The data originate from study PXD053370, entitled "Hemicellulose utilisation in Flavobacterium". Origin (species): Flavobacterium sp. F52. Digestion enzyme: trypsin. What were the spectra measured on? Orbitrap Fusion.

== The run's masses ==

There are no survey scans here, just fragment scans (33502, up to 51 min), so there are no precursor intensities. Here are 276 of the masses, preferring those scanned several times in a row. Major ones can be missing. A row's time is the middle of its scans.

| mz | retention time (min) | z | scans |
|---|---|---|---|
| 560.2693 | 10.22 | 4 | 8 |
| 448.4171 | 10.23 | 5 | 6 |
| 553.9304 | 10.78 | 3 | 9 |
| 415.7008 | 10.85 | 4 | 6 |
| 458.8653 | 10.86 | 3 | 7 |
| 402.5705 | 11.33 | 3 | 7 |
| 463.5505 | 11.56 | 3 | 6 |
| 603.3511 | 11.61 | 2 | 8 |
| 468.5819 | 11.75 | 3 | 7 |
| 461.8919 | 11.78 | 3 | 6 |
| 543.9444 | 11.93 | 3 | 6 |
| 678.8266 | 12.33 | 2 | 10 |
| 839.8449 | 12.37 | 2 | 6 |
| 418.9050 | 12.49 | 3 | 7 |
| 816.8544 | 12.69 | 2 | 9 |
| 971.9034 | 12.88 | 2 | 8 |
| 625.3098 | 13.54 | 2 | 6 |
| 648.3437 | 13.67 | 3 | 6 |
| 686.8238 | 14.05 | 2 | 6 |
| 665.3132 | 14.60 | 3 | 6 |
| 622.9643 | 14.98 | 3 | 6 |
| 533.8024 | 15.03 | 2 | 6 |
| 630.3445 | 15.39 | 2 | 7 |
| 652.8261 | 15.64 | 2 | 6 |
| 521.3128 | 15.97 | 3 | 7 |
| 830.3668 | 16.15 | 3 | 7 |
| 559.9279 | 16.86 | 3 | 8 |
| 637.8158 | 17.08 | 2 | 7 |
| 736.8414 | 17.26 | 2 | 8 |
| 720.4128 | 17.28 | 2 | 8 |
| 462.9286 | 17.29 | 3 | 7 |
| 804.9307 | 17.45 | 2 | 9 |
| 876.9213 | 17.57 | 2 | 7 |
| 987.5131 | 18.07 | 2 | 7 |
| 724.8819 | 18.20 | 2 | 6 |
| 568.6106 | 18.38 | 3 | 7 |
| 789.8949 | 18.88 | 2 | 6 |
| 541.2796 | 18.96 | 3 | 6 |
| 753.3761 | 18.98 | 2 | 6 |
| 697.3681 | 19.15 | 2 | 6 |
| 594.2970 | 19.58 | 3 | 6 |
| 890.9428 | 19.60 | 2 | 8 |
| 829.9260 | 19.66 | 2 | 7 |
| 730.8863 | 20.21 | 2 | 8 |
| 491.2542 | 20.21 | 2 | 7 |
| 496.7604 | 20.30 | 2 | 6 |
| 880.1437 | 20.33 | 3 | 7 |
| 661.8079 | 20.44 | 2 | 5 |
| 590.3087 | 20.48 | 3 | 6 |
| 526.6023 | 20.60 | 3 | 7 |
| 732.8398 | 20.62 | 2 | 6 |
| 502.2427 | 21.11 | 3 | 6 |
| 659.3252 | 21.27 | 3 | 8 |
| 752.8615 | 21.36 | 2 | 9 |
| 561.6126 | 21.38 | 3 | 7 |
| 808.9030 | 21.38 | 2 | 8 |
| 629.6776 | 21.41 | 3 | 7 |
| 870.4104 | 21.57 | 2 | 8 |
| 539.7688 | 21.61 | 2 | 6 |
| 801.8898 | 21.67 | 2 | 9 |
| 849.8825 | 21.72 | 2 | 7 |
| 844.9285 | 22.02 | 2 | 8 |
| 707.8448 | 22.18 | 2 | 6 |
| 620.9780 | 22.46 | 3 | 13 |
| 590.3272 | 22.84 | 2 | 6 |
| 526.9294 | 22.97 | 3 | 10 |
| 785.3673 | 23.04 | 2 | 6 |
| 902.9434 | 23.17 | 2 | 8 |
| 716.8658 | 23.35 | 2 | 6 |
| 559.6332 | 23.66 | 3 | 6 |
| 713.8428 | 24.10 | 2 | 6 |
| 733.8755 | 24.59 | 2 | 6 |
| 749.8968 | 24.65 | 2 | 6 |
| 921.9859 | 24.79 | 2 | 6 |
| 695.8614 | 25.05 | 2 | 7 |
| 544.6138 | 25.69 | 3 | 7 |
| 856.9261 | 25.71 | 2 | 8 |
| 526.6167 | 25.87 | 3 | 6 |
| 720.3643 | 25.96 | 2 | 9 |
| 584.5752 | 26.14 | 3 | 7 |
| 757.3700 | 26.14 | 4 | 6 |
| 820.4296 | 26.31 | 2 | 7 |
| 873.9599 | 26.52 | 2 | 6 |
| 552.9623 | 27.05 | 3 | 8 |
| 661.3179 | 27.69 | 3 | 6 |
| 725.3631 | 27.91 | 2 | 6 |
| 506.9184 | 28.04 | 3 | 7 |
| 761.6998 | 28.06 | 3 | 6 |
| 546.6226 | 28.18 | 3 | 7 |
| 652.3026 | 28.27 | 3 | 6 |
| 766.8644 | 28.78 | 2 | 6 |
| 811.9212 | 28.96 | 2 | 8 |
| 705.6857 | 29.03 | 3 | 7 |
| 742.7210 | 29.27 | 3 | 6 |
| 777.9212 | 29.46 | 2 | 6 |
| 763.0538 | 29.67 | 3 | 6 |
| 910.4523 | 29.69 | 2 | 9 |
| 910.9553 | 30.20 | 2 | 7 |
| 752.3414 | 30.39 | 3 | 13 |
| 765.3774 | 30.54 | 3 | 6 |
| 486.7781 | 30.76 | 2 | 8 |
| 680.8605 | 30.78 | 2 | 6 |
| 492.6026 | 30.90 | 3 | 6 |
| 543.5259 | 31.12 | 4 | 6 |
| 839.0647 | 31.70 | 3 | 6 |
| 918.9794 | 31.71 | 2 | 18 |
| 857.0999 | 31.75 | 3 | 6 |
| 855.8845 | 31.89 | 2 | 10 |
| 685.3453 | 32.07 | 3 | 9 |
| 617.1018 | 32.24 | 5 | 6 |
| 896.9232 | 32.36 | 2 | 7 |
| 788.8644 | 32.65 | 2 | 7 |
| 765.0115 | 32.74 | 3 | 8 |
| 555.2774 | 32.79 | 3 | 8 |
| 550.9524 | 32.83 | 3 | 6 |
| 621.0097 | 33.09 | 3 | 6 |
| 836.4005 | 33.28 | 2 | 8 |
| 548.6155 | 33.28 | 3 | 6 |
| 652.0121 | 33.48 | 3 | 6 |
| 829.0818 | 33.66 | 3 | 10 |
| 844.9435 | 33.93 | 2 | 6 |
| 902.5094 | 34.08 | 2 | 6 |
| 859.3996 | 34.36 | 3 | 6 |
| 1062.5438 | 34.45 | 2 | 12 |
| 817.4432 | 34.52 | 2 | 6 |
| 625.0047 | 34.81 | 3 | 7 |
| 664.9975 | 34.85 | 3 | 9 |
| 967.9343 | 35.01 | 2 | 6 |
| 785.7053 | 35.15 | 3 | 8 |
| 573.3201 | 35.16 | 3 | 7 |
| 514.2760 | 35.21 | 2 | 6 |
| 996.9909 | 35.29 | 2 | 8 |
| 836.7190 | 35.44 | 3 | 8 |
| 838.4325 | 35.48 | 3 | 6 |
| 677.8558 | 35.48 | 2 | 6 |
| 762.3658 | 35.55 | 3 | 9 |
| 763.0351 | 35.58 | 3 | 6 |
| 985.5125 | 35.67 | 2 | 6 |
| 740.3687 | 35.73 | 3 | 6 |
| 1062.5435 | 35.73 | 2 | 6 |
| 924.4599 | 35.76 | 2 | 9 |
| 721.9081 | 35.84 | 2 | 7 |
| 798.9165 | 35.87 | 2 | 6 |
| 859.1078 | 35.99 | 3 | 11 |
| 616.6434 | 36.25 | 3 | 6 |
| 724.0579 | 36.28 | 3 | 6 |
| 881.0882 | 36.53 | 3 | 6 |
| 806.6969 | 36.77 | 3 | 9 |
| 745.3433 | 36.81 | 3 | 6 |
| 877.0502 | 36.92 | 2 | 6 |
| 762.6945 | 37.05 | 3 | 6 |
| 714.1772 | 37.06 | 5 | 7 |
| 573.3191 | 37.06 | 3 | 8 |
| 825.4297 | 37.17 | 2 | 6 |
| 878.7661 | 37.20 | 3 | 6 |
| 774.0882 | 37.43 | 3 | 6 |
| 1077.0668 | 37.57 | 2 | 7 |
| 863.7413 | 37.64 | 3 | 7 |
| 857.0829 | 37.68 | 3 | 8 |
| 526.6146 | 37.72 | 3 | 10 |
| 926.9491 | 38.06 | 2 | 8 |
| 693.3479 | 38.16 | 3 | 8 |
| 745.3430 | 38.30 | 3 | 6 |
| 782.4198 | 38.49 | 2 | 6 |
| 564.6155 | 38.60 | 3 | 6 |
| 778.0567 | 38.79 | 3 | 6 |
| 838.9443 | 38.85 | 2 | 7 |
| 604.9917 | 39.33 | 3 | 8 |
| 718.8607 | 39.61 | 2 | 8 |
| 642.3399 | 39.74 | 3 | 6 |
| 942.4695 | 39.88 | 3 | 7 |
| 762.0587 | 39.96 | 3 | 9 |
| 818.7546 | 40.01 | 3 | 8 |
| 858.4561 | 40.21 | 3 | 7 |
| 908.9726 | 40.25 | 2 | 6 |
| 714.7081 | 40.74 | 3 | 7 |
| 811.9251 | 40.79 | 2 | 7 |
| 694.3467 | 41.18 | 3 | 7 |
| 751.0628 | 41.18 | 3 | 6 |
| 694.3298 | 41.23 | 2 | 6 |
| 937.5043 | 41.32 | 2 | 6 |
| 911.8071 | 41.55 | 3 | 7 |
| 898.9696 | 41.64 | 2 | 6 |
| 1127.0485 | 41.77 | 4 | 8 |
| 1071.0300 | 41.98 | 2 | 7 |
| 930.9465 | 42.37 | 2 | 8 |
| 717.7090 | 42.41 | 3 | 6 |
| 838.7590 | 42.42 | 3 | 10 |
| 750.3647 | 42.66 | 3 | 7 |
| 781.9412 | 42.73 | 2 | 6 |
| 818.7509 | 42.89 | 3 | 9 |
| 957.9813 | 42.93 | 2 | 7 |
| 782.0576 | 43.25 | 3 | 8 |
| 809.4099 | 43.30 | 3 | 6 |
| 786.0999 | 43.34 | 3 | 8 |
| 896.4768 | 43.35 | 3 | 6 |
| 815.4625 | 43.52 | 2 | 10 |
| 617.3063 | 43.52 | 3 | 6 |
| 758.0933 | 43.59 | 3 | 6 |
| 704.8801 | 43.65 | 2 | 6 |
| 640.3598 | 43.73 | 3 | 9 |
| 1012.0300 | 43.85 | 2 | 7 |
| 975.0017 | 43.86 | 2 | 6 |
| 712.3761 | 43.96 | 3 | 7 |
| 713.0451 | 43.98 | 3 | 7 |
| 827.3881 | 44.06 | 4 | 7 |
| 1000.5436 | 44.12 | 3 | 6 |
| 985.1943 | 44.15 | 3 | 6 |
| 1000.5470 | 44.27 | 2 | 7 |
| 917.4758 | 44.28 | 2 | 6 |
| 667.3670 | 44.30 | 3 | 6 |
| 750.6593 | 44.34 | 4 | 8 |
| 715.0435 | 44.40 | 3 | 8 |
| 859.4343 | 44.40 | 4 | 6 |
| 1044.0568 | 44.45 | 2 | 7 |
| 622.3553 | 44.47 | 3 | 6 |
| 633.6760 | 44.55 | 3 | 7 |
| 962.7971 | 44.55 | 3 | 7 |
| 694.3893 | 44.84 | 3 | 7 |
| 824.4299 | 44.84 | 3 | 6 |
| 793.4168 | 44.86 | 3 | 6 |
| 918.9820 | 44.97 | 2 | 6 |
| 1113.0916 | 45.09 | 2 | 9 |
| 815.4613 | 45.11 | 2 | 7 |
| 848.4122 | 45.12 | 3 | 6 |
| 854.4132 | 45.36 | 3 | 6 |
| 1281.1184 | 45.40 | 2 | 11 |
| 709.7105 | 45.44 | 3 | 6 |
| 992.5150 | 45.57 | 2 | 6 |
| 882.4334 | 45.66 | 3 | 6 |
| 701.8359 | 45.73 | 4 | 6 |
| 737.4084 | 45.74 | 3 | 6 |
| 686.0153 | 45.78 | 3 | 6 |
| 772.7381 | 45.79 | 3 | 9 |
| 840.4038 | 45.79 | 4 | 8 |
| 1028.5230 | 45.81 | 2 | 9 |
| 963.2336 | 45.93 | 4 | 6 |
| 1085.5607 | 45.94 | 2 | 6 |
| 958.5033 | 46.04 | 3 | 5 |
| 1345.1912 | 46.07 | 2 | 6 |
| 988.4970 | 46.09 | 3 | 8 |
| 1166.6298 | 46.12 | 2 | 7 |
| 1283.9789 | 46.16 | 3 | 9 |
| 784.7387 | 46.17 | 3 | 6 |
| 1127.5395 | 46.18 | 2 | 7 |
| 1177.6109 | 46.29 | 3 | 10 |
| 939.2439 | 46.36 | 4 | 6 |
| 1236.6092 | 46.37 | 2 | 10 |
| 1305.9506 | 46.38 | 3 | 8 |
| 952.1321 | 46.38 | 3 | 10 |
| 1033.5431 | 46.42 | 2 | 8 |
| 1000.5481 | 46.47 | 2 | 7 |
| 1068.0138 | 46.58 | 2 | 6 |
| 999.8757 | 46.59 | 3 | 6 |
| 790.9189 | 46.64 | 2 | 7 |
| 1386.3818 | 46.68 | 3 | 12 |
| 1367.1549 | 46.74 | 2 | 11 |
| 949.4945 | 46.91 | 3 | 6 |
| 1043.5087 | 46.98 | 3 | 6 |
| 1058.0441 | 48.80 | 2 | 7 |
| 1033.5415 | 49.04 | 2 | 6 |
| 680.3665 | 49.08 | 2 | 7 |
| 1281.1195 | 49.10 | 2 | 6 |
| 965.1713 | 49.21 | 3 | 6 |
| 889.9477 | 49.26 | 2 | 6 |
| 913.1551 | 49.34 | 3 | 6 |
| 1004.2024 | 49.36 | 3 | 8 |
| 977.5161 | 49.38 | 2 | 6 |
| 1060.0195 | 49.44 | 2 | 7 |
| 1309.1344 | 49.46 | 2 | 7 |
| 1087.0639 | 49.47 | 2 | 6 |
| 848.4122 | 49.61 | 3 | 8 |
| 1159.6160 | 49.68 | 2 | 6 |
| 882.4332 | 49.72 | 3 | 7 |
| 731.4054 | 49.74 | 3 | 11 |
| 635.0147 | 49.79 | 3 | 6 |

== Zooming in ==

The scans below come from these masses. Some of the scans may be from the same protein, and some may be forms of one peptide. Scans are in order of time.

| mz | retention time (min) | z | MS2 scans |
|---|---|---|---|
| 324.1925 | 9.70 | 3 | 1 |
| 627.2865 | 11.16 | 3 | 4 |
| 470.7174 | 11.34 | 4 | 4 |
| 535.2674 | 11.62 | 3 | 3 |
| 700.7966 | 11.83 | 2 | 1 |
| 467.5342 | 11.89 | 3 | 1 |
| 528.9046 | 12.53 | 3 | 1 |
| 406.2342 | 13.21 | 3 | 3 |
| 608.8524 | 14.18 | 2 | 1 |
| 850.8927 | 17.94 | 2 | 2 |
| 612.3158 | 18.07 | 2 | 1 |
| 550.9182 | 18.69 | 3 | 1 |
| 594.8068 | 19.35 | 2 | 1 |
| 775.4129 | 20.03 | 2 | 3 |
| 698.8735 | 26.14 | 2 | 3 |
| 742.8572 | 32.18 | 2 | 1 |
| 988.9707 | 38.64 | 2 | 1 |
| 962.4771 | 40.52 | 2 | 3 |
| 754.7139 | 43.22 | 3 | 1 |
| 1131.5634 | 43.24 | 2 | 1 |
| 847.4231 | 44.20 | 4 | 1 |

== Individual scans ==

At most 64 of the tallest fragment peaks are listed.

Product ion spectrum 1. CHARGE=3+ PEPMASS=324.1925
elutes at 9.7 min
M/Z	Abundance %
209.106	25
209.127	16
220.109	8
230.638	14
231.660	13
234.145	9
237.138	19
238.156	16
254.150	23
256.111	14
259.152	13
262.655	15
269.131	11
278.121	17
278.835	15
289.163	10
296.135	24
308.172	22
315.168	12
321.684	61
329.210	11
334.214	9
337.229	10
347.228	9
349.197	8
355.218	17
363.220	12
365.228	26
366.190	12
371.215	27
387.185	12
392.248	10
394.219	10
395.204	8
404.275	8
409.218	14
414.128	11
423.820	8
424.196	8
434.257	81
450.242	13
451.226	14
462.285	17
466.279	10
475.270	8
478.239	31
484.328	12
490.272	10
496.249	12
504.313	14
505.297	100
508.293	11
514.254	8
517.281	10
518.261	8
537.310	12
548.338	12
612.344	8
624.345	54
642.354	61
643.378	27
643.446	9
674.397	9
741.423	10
Annotated peaks: 234.145 y2 +SK; 347.228 y3 +I; 434.257 y4 +S; 505.297 y5 +A; 642.354 y6 +H; 321.684 y6^2; 741.423 y7 +V; 371.215 y7^2; 466.279 b4; 537.310 b5 +A; 624.345 b6 +S; 296.135 internal HAS; 308.172 internal VHA; 365.228 internal KVH; 395.204 internal VHAS; 409.218 internal HASI
Possible peptides:
  TKVHASISK (99%)

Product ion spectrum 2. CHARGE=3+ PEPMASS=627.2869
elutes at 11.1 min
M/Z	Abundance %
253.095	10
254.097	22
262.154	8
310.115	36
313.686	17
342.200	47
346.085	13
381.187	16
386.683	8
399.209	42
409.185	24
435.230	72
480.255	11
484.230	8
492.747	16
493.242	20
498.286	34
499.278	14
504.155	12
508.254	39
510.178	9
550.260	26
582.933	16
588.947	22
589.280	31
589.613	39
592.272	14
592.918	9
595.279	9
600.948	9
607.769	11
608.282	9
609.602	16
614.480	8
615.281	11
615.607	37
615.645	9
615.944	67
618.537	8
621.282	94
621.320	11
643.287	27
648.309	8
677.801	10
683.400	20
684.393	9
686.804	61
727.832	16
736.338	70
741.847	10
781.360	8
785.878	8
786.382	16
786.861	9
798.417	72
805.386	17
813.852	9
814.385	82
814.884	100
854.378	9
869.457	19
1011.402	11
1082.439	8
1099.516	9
Annotated peaks: 262.154 y2 +SR; 399.209 y3 +H; 498.286 y4 +V; 313.686 y5^2 +K; 683.400 y6 +G; 342.200 y6^2; 798.417 y7 +D; 869.457 y8 +A; 435.230 y8^2; 492.747 y9^2 +D; 1099.516 y10 +D; 550.260 y10^2; 607.769 y11^2 +D; 643.287 y12^2 +A; 686.804 y13^2 +S; 736.338 y14^2 +V; 785.878 y15^2 +V; 814.385 y16^2 +G; 588.947 y17^3 +H; 253.095 b2 +DH; 310.115 b3 +G; 409.185 b4 +V; 508.254 b5 +V; 595.279 b6 +S; 781.360 b8 +AD; 1011.402 b10 +DD; 1082.439 b11 +A; 484.230 y9-NH3^2; 677.801 y13-H2O^2; 727.832 y14-NH3^2; 805.386 y16-H2O^2; 648.309 b7-H2O; 381.187 a4; 480.255 a5; 621.282 prec-H2O^3; 589.280 y17^3 iso1; 589.613 y17^3 iso2; 814.884 y16^2 iso1
Possible peptides:
  DHGVVSADDDADGKVHSR (99%)

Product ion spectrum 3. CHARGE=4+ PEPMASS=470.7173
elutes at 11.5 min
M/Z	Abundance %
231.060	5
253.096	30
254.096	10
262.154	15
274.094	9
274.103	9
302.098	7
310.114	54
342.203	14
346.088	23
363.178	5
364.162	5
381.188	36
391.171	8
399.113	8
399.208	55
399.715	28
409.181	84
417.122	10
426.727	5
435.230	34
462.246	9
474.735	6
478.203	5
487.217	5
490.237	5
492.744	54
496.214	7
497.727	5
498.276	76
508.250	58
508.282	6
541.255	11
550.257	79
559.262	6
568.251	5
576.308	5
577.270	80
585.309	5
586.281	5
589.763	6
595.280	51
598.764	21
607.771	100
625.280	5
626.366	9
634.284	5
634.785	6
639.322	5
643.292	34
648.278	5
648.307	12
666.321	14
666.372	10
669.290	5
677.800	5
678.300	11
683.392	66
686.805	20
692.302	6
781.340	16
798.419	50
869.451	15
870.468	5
The same neutral mass as scan 2, at another charge and at about the same time. The peaks in common include that scan's y7, y8, y8^2, y9^2, y10^2, y11^2, y12^2 and y13^2.
Annotated peaks: 262.154 y2 +SR; 399.208 y3 +H; 498.276 y4 +V; 626.366 y5 +K; 683.392 y6 +G; 342.203 y6^2; 798.419 y7 +D; 399.715 y7^2; 869.451 y8 +A; 435.230 y8^2; 492.744 y9^2 +D; 550.257 y10^2 +D; 607.771 y11^2 +D; 643.292 y12^2 +A; 686.805 y13^2 +S; 253.096 b2 +DH; 310.114 b3 +G; 409.181 b4 +V; 508.250 b5 +V; 595.280 b6 +S; 666.321 b7 +A; 781.340 b8 +D; 391.171 b8^2; 666.372 y6-NH3; 541.255 y10-H2O^2; 598.764 y11-H2O^2; 634.284 y12-H2O^2; 634.785 y12-NH3^2; 677.800 y13-H2O^2; 678.300 y13-NH3^2; 490.237 b5-H2O; 577.270 b6-H2O; 648.307 b7-H2O; 381.188 a4; 231.060 internal DD; 274.103 internal SAD; 302.098 internal ADD; 346.088 internal DDD; 417.122 internal ADDD
Possible peptides:
  DHGVVSADDDADGKVHSR (99%)

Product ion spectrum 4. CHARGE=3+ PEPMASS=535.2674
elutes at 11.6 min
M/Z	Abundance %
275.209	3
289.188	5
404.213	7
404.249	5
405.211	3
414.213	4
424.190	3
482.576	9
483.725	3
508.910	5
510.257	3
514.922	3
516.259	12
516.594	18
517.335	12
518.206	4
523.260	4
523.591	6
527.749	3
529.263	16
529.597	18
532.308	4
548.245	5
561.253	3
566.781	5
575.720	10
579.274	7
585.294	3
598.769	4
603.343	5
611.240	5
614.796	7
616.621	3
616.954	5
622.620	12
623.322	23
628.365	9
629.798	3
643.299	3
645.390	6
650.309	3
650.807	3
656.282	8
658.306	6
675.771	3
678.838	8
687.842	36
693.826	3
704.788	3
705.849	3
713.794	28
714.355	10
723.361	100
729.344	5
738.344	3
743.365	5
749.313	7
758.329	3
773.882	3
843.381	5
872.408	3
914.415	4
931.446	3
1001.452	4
Annotated peaks: 289.188 y3 +AAK; 404.213 y4 +D; 532.308 y5 +K; 603.343 y6 +A; 566.781 y10^2; 623.322 y11^2 +I; 687.842 y12^2 +E; 723.361 y13^2 +A; 482.576 y13^3; 773.882 y14^2 +T; 516.259 y14^3; 743.365 b7; 872.408 b8 +E; 1001.452 b9 +E; 658.306 b12^2 +AKD; 693.826 b13^2 +A; 729.344 b14^2 +A; 678.838 y12-H2O^2; 714.355 y13-H2O^2; 529.263 prec-H2O^3; 516.594 y14^3 iso1; 529.597 prec-H2O^3 iso1
Possible peptides:
  GTAEIRDEEAKDAAK (99%)
Likely also present: YLHSQAHEETDDAQIEKK [z=4] - 404.249 y3; 414.213 b3; 517.335 y4; 645.390 y5

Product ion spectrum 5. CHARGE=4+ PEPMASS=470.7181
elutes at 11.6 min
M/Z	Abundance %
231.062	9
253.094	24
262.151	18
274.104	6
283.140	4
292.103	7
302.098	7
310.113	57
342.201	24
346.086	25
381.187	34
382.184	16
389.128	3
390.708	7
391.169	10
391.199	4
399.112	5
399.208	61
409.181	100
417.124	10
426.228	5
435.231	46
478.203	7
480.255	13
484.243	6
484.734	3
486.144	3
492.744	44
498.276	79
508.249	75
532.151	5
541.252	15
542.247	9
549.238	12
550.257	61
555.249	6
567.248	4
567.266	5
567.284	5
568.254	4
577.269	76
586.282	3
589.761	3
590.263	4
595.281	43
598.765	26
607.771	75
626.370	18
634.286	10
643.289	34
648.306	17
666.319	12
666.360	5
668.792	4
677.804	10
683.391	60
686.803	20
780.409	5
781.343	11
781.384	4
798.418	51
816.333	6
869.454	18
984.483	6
Same precursor as scan 3 and at about the same time. The peaks in common include scan 3's y7, y8, y8^2, y9^2, y10^2, y11^2, y12^2 and y13^2.
Annotated peaks: 262.151 y2 +SR; 399.208 y3 +H; 498.276 y4 +V; 626.370 y5 +K; 683.391 y6 +G; 342.201 y6^2; 798.418 y7 +D; 869.454 y8 +A; 435.231 y8^2; 984.483 y9 +D; 492.744 y9^2; 550.257 y10^2 +D; 607.771 y11^2 +D; 643.289 y12^2 +A; 686.803 y13^2 +S; 253.094 b2 +DH; 310.113 b3 +G; 409.181 b4 +V; 508.249 b5 +V; 595.281 b6 +S; 666.319 b7 +A; 781.343 b8 +D; 382.184 y3-NH3; 666.360 y6-NH3; 780.409 y7-H2O; 781.384 y7-NH3; 390.708 y7-H2O^2; 391.199 y7-NH3^2; 426.228 y8-H2O^2; 541.252 y10-H2O^2; 598.765 y11-H2O^2; 634.286 y12-H2O^2; 677.804 y13-H2O^2; 292.103 b3-H2O; 391.169 b4-H2O; 577.269 b6-H2O; 648.306 b7-H2O; 381.187 a4; 480.255 a5; 567.284 a6; 231.062 internal DD; 274.104 internal SAD; 302.098 internal ADD; 346.086 internal DDD; 389.128 internal SADD; 417.124 internal ADDD
Possible peptides:
  DHGVVSADDDADGKVHSR (99%)

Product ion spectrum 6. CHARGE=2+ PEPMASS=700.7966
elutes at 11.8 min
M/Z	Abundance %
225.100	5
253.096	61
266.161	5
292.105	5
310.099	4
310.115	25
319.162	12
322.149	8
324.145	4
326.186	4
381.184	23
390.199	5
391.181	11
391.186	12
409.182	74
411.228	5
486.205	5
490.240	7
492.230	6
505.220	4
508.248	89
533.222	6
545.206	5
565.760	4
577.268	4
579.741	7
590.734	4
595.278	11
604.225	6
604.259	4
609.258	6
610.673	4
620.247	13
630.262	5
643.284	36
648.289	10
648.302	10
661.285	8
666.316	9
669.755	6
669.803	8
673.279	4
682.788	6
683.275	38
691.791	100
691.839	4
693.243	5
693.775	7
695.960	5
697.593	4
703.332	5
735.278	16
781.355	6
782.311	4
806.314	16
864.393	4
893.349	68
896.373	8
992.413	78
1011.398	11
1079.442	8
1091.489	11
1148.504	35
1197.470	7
Against scan 2, the neutral mass is about 479.26 Da lighter. Shared peaks include that scan's b2, b3, b4, b5, b6, b8 and b10. Shifted by that mass: scan 2's y7 to 319.162 (y3 here), y8 to 390.199 (y4 here), y10 to 620.247 (y6 here).
Annotated peaks: 319.162 y3 +DGK; 390.199 y4 +A; 505.220 y5 +D; 620.247 y6 +D; 735.278 y7 +D; 806.314 y8 +A; 893.349 y9 +S; 992.413 y10 +V; 1091.489 y11 +V; 1148.504 y12 +G; 643.284 y13^2 +H; 253.096 b2 +DH; 310.115 b3 +G; 409.182 b4 +V; 508.248 b5 +V; 595.278 b6 +S; 666.316 b7 +A; 781.355 b8 +D; 391.181 b8^2; 896.373 b9 +D; 1011.398 b10 +D; 1197.470 b12 +AD; 565.760 y12-H2O^2; 292.105 b3-H2O; 490.240 b5-H2O; 577.268 b6-H2O; 648.302 b7-H2O; 225.100 a2; 381.184 a4; 691.791 prec-H2O^2
Possible peptides:
  DHGVVSADDDADGK (99%)

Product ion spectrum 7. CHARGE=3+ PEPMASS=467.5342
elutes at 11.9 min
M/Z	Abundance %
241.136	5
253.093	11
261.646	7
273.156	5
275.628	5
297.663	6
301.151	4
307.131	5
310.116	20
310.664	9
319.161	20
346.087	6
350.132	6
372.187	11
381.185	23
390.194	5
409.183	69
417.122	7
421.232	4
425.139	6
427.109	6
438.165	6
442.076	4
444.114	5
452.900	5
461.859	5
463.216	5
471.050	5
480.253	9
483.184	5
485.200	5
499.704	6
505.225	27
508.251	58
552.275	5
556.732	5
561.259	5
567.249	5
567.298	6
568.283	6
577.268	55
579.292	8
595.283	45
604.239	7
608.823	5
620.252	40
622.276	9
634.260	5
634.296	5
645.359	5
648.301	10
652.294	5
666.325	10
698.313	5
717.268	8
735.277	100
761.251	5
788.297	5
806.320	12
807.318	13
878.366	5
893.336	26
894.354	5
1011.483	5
The same neutral mass as scan 6, at another charge and at about the same time. The peaks in common include scan 6's b6, b7, y3, y4, y5, y6, y7 and y8.
Annotated peaks: 319.161 y3 +DGK; 390.194 y4 +A; 505.225 y5 +D; 620.252 y6 +D; 735.277 y7 +D; 806.320 y8 +A; 253.093 b2 +DH; 310.116 b3 +G; 409.183 b4 +V; 508.251 b5 +V; 595.283 b6 +S; 666.325 b7 +A; 301.151 y3-H2O; 372.187 y4-H2O; 717.268 y7-H2O; 577.268 b6-H2O; 878.366 b9-H2O; 381.185 a4; 480.253 a5; 461.859 prec-NH3^3; 346.087 internal DDD; 417.122 internal ADDD
Possible peptides:
  DHGVVSADDDADGK (99%)

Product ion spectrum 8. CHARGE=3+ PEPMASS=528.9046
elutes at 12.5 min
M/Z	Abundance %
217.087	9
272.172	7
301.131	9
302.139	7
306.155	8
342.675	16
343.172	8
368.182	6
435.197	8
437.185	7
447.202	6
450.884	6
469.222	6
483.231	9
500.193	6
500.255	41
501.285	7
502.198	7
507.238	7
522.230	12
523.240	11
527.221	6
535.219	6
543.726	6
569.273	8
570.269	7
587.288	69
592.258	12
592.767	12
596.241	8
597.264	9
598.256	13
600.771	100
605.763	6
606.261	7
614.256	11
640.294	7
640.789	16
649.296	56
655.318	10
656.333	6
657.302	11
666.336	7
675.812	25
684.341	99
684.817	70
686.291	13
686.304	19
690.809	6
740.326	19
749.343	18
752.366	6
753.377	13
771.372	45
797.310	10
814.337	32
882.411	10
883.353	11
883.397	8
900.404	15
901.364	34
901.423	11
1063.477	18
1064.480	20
Annotated peaks: 272.172 y2 +PR; 500.255 y4 +NN; 587.288 y5 +S; 684.341 y6 +P; 342.675 y6^2; 771.372 y7 +S; 900.404 y8 +E; 1063.477 y9 +Y; 600.771 y10^2 +H; 649.296 y11^2 +P; 684.817 y12^2 +A; 749.343 y13^2 +E; 522.230 b5; 814.337 b7 +YE; 901.364 b8 +S; 483.231 y4-NH3; 569.273 y5-H2O; 570.269 y5-NH3; 666.336 y6-H2O; 882.411 y8-H2O; 883.397 y8-NH3; 592.258 y10-NH3^2; 640.294 y11-H2O^2; 640.789 y11-NH3^2; 675.812 y12-H2O^2; 740.326 y13-H2O^2; 883.353 b8-H2O; 301.131 internal HY; 306.155 internal APH; 435.197 internal EAPH; 469.222 internal APHY; 527.221 internal PHYE; 614.256 internal PHYES; 1064.480 y9 iso1
Possible peptides:
  SEAPHYESPSNNPR (99%)

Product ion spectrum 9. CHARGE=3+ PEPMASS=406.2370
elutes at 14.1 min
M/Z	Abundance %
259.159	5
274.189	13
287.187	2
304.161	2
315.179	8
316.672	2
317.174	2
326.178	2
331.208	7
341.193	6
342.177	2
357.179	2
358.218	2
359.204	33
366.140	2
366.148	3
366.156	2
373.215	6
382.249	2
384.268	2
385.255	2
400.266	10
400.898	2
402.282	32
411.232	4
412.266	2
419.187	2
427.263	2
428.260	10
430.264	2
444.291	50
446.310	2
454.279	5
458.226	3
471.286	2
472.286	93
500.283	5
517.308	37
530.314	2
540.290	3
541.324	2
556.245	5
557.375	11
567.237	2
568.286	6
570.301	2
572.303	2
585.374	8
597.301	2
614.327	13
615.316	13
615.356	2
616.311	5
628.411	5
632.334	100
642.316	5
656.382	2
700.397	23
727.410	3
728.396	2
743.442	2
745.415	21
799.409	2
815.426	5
Annotated peaks: 274.189 y2 +VR; 402.282 y3 +K; 517.308 y4 +D; 259.159 y4^2; 632.334 y5 +D; 316.672 y5^2; 745.415 y6 +I; 373.215 y6^2; 359.204 b3 +RTT; 472.286 b4 +L; 585.374 b5 +I; 700.397 b6 +D; 815.426 b7 +D; 385.255 y3-NH3; 500.283 y4-NH3; 614.327 y5-H2O; 615.316 y5-NH3; 727.410 y6-H2O; 728.396 y6-NH3; 341.193 b3-H2O; 342.177 b3-NH3; 454.279 b4-H2O; 331.208 a3; 444.291 a4; 557.375 a5; 458.226 internal DDKV
Possible peptides:
  RTTLIDDKVR (99%)

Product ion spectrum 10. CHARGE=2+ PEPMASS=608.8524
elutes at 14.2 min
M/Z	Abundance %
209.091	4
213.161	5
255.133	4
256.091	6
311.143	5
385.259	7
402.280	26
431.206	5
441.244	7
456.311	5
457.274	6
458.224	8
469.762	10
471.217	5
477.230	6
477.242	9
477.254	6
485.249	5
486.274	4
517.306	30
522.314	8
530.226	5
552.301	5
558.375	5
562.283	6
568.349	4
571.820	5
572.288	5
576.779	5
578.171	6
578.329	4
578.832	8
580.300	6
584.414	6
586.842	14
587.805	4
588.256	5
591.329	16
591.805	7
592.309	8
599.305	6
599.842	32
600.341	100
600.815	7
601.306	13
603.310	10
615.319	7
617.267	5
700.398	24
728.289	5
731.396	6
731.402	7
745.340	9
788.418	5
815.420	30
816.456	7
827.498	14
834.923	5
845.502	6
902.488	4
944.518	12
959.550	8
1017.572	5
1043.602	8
Same neutral mass as scan 9, in a different charge state and at about the same time. The peaks in common include that scan's b6, b7, y3 and y4.
Annotated peaks: 402.280 y3 +KVR; 517.306 y4 +D; 959.550 y8; 700.398 b6; 815.420 b7 +D; 385.259 y3-NH3; 568.349 b5-NH3; 599.842 prec-H2O^2; 600.341 prec-NH3^2; 458.224 internal DDKV
Possible peptides:
  RTTLIDDKVR (90%)

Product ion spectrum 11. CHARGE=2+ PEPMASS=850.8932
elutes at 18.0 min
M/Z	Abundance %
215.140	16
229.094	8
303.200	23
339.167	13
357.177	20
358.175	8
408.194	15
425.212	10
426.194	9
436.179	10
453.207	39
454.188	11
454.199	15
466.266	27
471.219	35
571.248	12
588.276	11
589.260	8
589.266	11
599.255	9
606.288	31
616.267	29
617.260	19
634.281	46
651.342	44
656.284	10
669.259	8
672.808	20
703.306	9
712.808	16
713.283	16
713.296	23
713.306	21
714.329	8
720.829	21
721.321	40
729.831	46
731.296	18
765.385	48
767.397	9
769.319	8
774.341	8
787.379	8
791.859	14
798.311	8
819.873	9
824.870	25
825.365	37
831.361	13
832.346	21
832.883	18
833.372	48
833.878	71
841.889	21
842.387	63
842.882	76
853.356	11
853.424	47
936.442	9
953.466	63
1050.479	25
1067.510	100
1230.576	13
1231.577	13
Annotated peaks: 303.200 y3 +GVK; 466.266 y4 +Y; 651.342 y6 +GQ; 765.385 y7 +N; 953.466 y9 +TS; 1067.510 y10 +N; 1230.576 y11 +Y; 672.808 y12^2 +N; 729.831 y13^2 +N; 357.177 b3 +EIN; 471.219 b4 +N; 634.281 b5 +Y; 936.442 y9-NH3; 1050.479 y10-NH3; 720.829 y13-H2O^2; 721.321 y13-NH3^2; 339.167 b3-H2O; 453.207 b4-H2O; 454.188 b4-NH3; 616.267 b5-H2O; 617.260 b5-NH3; 731.296 b6-NH3; 831.361 b7-H2O; 832.346 b7-NH3; 215.140 a2; 606.288 a5; 841.889 prec-H2O^2; 842.387 prec-NH3^2; 229.094 internal NN; 842.882 prec-NH3^2 iso1; 1231.577 y11 iso1
Possible peptides:
  EINNYNTSNGQYGVK (99%)

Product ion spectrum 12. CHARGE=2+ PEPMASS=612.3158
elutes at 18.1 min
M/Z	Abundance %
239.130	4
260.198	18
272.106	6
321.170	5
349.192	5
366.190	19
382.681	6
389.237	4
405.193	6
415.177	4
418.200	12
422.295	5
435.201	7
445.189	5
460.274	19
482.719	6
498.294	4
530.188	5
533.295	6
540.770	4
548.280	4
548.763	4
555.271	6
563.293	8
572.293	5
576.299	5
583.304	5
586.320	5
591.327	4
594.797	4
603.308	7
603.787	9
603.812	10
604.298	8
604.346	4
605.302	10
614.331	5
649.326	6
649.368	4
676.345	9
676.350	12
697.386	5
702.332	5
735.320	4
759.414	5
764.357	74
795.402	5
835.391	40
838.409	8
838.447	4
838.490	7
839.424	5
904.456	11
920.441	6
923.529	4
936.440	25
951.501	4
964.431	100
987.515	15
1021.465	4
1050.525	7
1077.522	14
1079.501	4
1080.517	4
Annotated peaks: 260.198 y2 +IK; 389.237 y3 +E; 460.274 y4 +A; 676.350 y6 +TD; 904.456 y8 +DL; 435.201 b3 +YRD; 548.280 b4 +L; 649.326 b5 +T; 764.357 b6 +D; 382.681 b6^2; 835.391 b7 +A; 418.200 b7^2; 964.431 b8 +E; 482.719 b8^2; 1077.522 b9 +I; 936.440 a8; 603.308 prec-H2O^2; 445.189 internal DLTD; 603.812 prec-H2O^2 iso1
Possible peptides:
  YRDLTDAEIK (99%)

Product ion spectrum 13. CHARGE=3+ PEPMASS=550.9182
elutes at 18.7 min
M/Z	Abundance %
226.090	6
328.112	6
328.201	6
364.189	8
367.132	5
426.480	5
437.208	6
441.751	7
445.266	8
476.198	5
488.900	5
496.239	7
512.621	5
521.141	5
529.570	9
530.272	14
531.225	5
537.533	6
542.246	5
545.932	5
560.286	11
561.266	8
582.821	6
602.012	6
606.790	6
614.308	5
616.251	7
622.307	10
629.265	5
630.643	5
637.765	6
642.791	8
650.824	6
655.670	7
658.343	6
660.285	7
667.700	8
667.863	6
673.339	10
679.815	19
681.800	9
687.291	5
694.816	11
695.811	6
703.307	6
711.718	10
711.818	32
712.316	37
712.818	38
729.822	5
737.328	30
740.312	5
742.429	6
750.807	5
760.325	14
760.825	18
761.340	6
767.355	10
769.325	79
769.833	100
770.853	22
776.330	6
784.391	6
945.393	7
Annotated peaks: 561.266 y9^2; 711.818 y11^2 +DW; 769.325 y12^2 +D; 328.201 y3-H2O; 679.815 y11-CH4SO^2; 703.307 y11-NH3^2; 760.325 y12-H2O^2; 760.825 y12-NH3^2; 945.393 b7-NH3; 712.316 y11^2 iso1; 712.818 y11^2 iso2; 769.833 y12^2 iso1
Possible peptides:
  IDDWEM(+15.99)REDVQAK (90%)

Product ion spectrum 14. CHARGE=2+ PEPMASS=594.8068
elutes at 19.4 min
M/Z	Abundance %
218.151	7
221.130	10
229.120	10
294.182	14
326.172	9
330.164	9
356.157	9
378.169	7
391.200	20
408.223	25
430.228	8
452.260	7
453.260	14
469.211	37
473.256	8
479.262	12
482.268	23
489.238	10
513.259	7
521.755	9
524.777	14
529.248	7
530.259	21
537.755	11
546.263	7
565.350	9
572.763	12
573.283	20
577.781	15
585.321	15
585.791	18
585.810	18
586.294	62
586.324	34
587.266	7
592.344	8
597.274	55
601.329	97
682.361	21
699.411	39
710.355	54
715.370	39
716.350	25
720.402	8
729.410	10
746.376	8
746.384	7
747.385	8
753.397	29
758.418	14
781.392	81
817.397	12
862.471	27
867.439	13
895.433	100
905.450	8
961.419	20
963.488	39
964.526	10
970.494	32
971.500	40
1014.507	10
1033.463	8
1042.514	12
Annotated peaks: 294.182 y2 +FK; 408.223 y3 +N; 479.262 y4 +A; 592.344 y5 +L; 720.402 y6 +Q; 524.777 y9^2 +RGD; 469.211 b4; 597.274 b5 +Q; 710.355 b6 +L; 781.392 b7 +A; 391.200 b7^2; 895.433 b8 +N; 1042.514 b9 +F; 521.755 b9^2; 682.361 a6; 753.397 a7; 867.439 a8; 1014.507 a9; 586.294 prec-NH3^2
Possible peptides:
  (+26.02)-NRGDQLANFK (80%)

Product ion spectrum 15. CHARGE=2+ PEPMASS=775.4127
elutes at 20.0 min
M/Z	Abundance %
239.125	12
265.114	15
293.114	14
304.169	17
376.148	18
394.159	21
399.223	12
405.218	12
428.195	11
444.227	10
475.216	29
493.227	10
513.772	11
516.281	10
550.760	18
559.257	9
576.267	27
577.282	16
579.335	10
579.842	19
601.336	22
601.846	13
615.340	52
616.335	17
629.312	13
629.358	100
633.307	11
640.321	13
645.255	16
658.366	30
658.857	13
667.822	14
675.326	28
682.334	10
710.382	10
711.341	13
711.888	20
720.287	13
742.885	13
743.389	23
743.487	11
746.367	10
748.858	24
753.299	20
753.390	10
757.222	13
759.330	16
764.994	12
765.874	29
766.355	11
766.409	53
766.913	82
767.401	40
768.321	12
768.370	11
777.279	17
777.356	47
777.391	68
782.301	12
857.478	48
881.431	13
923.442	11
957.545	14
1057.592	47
Annotated peaks: 615.340 y5; 857.478 y7 +NK; 1057.592 y9 +TV; 629.358 y11^2 +TV; 293.114 b2 +EY; 394.159 b3 +T; 493.227 b4 +V; 376.148 b3-H2O; 475.216 b4-H2O; 576.267 b5-H2O; 675.326 b6-H2O; 265.114 a2; 766.409 prec-H2O^2; 766.913 prec-H2O^2 iso1
Possible peptides:
  EYTVTVNKPITER (90%)

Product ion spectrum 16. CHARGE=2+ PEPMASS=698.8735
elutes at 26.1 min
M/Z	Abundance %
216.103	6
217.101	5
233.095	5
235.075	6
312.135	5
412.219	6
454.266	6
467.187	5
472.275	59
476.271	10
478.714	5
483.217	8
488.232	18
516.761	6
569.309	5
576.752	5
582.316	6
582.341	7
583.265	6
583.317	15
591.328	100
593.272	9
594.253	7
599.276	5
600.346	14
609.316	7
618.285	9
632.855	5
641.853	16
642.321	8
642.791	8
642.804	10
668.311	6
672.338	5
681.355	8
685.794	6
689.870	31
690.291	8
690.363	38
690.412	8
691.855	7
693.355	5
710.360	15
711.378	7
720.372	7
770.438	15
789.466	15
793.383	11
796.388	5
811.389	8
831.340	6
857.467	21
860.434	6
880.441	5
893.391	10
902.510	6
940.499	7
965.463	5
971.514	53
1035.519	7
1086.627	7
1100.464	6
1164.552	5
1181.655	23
Annotated peaks: 472.275 y4; 770.438 y7 +GIQ; 857.467 y8 +S; 971.514 y9 +N; 1181.655 y11 +PL; 591.328 y11^2; 641.853 y12^2 +T; 454.266 y4-H2O; 689.870 prec-H2O^2; 690.363 prec-NH3^2; 412.219 internal PLNS
Possible peptides:
  NTPLNSGIQPDLK (99%)

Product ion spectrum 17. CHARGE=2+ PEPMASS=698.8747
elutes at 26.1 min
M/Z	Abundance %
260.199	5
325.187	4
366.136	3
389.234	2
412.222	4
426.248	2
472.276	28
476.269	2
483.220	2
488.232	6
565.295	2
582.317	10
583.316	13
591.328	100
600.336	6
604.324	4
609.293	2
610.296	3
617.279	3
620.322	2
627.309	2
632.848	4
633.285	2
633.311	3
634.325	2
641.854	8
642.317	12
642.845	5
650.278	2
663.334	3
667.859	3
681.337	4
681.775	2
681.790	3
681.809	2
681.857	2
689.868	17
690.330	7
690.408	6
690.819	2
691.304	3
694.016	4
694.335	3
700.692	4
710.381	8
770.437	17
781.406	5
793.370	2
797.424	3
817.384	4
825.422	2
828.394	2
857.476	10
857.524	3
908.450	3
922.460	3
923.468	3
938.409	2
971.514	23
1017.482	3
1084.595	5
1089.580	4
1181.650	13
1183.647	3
The same precursor as scan 16 and at about the same time. The peaks in common include that scan's y4, y7, y8, y9, y11, y11^2 and y12^2.
Annotated peaks: 260.199 y2 +LK; 472.276 y4 +PD; 600.336 y5 +Q; 770.437 y7 +GI; 857.476 y8 +S; 971.514 y9 +N; 1084.595 y10 +L; 1181.650 y11 +P; 591.328 y11^2; 641.854 y12^2 +T; 627.309 b6; 797.424 b8 +GI; 582.317 y5-H2O; 583.316 y5-NH3; 632.848 y12-H2O^2; 609.293 b6-H2O; 908.450 b9-NH3; 689.868 prec-H2O^2; 325.187 internal PLN; 412.222 internal PLNS
Possible peptides:
  NTPLNSGIQPDLK (99%)

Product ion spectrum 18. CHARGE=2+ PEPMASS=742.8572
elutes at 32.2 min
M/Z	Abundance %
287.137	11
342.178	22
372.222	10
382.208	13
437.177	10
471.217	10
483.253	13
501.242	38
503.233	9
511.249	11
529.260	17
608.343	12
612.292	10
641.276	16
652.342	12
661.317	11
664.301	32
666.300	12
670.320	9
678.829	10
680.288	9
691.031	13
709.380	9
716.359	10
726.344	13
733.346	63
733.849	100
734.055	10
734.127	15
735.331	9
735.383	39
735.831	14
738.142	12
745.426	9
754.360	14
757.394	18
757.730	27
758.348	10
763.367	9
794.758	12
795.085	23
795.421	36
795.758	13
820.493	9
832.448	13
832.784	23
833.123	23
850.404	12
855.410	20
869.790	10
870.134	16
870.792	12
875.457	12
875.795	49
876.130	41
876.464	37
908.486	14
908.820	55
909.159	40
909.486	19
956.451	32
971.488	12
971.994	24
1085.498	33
Annotated peaks: 641.276 y5; 754.360 y6 +I; 855.410 y7 +T; 956.451 y8 +T; 1085.498 y9 +E; 678.829 y12^2 +GTL; 287.137 b4; 529.260 b6 +LE; 670.320 y12-NH3^2; 382.208 b5-H2O; 511.249 b6-H2O; 612.292 b7-H2O; 733.849 prec-H2O^2
Possible peptides:
  GAGTLETTIEDYSK (99%)

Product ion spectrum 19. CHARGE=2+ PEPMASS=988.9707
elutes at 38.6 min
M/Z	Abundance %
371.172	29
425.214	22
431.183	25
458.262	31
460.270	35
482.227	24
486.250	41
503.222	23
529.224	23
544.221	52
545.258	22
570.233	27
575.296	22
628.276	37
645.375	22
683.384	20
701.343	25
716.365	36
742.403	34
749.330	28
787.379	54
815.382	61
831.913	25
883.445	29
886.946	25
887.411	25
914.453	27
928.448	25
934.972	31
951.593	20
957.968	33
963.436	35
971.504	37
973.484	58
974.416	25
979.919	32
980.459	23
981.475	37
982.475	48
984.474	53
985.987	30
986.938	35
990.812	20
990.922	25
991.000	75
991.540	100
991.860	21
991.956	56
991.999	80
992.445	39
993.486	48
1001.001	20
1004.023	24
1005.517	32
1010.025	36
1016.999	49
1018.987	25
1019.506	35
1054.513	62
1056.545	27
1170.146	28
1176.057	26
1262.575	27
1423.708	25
Annotated peaks: 716.365 y7; 980.459 prec-NH3^2
Possible peptides:
  LPTEAEWEYAAAADVGQR (60%)

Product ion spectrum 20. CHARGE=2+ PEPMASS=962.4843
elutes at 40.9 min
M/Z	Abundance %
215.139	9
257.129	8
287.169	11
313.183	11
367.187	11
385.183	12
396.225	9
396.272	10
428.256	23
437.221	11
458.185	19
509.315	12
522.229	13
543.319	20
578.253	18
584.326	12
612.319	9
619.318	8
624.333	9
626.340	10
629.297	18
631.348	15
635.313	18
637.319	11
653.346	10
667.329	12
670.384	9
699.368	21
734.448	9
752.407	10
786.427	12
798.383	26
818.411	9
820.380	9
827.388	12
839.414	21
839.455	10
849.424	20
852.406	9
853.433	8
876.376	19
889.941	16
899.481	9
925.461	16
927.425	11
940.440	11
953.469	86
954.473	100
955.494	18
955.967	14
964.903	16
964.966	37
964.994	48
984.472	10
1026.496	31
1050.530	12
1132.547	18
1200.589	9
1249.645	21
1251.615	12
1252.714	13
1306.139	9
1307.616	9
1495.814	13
Annotated peaks: 798.383 y8; 927.425 y9 +E; 1026.496 y10 +V; 385.183 b4; 889.941 y18-NH3^2; 522.229 b6-NH3; 635.313 b7-NH3
Possible peptides:
  QQAGPGLVFVEGGTFTMGK (90%)

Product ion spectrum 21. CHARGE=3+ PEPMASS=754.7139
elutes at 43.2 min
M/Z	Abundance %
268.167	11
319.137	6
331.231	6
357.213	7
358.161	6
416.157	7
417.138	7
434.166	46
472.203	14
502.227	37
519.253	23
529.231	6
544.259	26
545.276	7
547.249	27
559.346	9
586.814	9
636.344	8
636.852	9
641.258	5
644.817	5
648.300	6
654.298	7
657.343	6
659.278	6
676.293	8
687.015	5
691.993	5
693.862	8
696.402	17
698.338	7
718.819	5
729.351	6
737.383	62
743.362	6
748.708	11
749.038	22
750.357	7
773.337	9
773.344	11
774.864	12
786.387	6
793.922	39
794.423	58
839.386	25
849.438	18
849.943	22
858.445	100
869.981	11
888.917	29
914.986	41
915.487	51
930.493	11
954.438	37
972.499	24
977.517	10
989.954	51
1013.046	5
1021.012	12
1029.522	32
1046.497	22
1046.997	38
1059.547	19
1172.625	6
Annotated peaks: 331.231 y3 +AIK; 559.346 y5 +EV; 696.402 y6 +H; 930.493 y8 +AY; 1059.547 y9 +E; 1172.625 y10 +I; 586.814 y10^2; 636.344 y11^2 +V; 693.862 y12^2 +D; 737.383 y13^2 +S; 793.922 y14^2 +I; 858.445 y15^2 +E; 914.986 y16^2 +I; 972.499 y17^2 +D; 1029.522 y18^2 +N; 319.137 b3 +GFN; 434.166 b4 +D; 547.249 b5 +I; 676.293 b6 +E; 849.438 y15-H2O^2; 849.943 y15-NH3^2; 1021.012 y18-NH3^2; 416.157 b4-H2O; 417.138 b4-NH3; 529.231 b5-H2O; 659.278 b6-NH3; 519.253 a5; 648.300 a6; 748.708 prec-H2O^3; 749.038 prec-NH3^3; 358.161 internal DIE; 472.203 internal NDIE; 636.852 y11^2 iso1; 794.423 y14^2 iso1; 915.487 y16^2 iso1
Possible peptides:
  GFNDIEISDVIEAYHEVAIK (99%)

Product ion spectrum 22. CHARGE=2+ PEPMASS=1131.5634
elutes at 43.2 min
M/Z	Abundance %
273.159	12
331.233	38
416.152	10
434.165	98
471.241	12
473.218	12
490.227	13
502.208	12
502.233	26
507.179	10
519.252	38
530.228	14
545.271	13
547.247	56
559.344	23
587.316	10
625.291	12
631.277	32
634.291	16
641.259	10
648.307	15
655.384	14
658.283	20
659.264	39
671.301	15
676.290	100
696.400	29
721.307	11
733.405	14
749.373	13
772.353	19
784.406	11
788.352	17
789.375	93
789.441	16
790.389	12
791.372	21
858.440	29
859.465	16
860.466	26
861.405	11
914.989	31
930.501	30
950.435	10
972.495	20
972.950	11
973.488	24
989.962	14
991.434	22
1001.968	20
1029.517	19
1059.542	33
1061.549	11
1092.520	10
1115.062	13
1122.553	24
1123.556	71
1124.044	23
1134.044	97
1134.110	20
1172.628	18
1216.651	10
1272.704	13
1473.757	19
Same neutral mass as scan 21, in a different charge state and at about the same time. The peaks in common include that scan's y6, y8, y9, y10, y15^2, y16^2, y17^2 and y18^2.
Annotated peaks: 331.233 y3 +AIK; 559.344 y5 +EV; 696.400 y6 +H; 859.465 y7 +Y; 930.501 y8 +A; 1059.542 y9 +E; 1172.628 y10 +I; 1473.757 y13 +SDV; 858.440 y15^2 +EI; 914.989 y16^2 +I; 972.495 y17^2 +D; 1029.517 y18^2 +N; 434.165 b4; 547.247 b5 +I; 676.290 b6 +E; 789.375 b7 +I; 991.434 b9 +SD; 1001.968 b18^2; 416.152 b4-H2O; 530.228 b5-NH3; 658.283 b6-H2O; 659.264 b6-NH3; 772.353 b7-NH3; 519.252 a5; 1122.553 prec-H2O^2; 471.241 internal DIEI; 490.227 internal FNDI
Possible peptides:
  GFNDIEISDVIEAYHEVAIK (99%)

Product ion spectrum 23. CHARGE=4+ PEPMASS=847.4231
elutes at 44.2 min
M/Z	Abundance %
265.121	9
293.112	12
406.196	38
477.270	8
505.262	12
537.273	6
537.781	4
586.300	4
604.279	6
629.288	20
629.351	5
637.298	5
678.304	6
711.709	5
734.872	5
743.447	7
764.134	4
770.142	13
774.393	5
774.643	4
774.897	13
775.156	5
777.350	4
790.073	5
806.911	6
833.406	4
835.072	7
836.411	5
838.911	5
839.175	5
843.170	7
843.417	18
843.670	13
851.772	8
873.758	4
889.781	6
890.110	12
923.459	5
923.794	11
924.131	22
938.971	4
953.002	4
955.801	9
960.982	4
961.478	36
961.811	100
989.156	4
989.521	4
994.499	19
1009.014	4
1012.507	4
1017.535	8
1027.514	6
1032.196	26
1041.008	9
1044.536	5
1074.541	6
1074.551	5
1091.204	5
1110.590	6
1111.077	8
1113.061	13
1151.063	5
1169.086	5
Annotated peaks: 889.781 y24^3; 923.459 y25^3 +T; 961.478 y26^3 +N; 994.499 y27^3 +V; 1032.196 y28^3 +L; 774.393 y28^4; 293.112 b2 +YE; 406.196 b3 +L; 505.262 b4 +V; 265.121 a2; 477.270 a4; 843.170 prec-NH3^4; 774.643 y28^4 iso1; 774.897 y28^4 iso2; 843.417 prec-NH3^4 iso1; 843.670 prec-NH3^4 iso2; 890.110 y24^3 iso1; 923.794 y25^3 iso1; 924.131 y25^3 iso2; 961.811 y26^3 iso1
Possible peptides:
  YELVNTDWFSVLFRPSITQNHSLSFSGGGK (60%)

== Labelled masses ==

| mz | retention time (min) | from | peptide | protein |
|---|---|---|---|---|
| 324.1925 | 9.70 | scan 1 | TKVHASISK | - |
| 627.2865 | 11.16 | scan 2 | DHGVVSADDDADGKVHSR | - |
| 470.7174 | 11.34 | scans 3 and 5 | DHGVVSADDDADGKVHSR | - |
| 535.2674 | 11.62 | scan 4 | GTAEIRDEEAKDAAK | - |
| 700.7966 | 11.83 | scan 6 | DHGVVSADDDADGK | - |
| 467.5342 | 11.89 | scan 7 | DHGVVSADDDADGK | - |
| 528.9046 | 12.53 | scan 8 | SEAPHYESPSNNPR | - |
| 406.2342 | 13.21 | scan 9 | RTTLIDDKVR | Formylglycine-generating sulfatase enzyme (A0AAC9D035) |
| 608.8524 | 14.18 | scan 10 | RTTLIDDKVR | Formylglycine-generating sulfatase enzyme (A0AAC9D035) |
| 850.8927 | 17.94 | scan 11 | EINNYNTSNGQYGVK | - |
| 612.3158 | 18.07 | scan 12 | YRDLTDAEIK | Pseudouridine synthase (A0A444VST5) |
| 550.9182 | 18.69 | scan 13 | IDDWEM(+15.99)REDVQAK | - |
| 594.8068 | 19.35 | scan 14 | (+26.02)-NRGDQLANFK (uncertain) | Formylglycine-generating sulfatase enzyme (A0AAC9D035), if the peptide is right |
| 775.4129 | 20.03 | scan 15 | EYTVTVNKPITER | Pseudouridine synthase (A0A444VST5) |
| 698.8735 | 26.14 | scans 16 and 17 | NTPLNSGIQPDLK | - |
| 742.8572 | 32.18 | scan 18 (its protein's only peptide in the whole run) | GAGTLETTIEDYSK | CubicO group peptidase, beta-lactamase class C family (A0ABY0M572) (rests on one peptide) |
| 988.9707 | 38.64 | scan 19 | LPTEAEWEYAAAADVGQR (uncertain) | Formylglycine-generating sulfatase enzyme (A0AAC9D035), if the peptide is right |
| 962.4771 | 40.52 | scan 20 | QQAGPGLVFVEGGTFTMGK | Formylglycine-generating sulfatase enzyme (A0AAC9D035) |
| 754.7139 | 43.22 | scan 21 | GFNDIEISDVIEAYHEVAIK | - |
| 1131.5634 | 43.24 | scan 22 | GFNDIEISDVIEAYHEVAIK | - |
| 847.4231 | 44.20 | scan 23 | YELVNTDWFSVLFRPSITQNHSLSFSGGGK (uncertain) | - |

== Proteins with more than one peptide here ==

- Scans 9, 10 and 20: 2 peptides of Formylglycine-generating sulfatase enzyme (BB050_01059, A0AAC9D035, Flavobacterium anhuiense). These scans cover residues 56-74 and 500-509 of its 561 residues. Scans 14 and 19 may belong here too.
- Scans 12 and 15: 2 peptides of Pseudouridine synthase (NU08_4221, A0A444VST5, Flavobacterium anhuiense). These scans cover residues 134-146 and 218-227 of its 279 residues.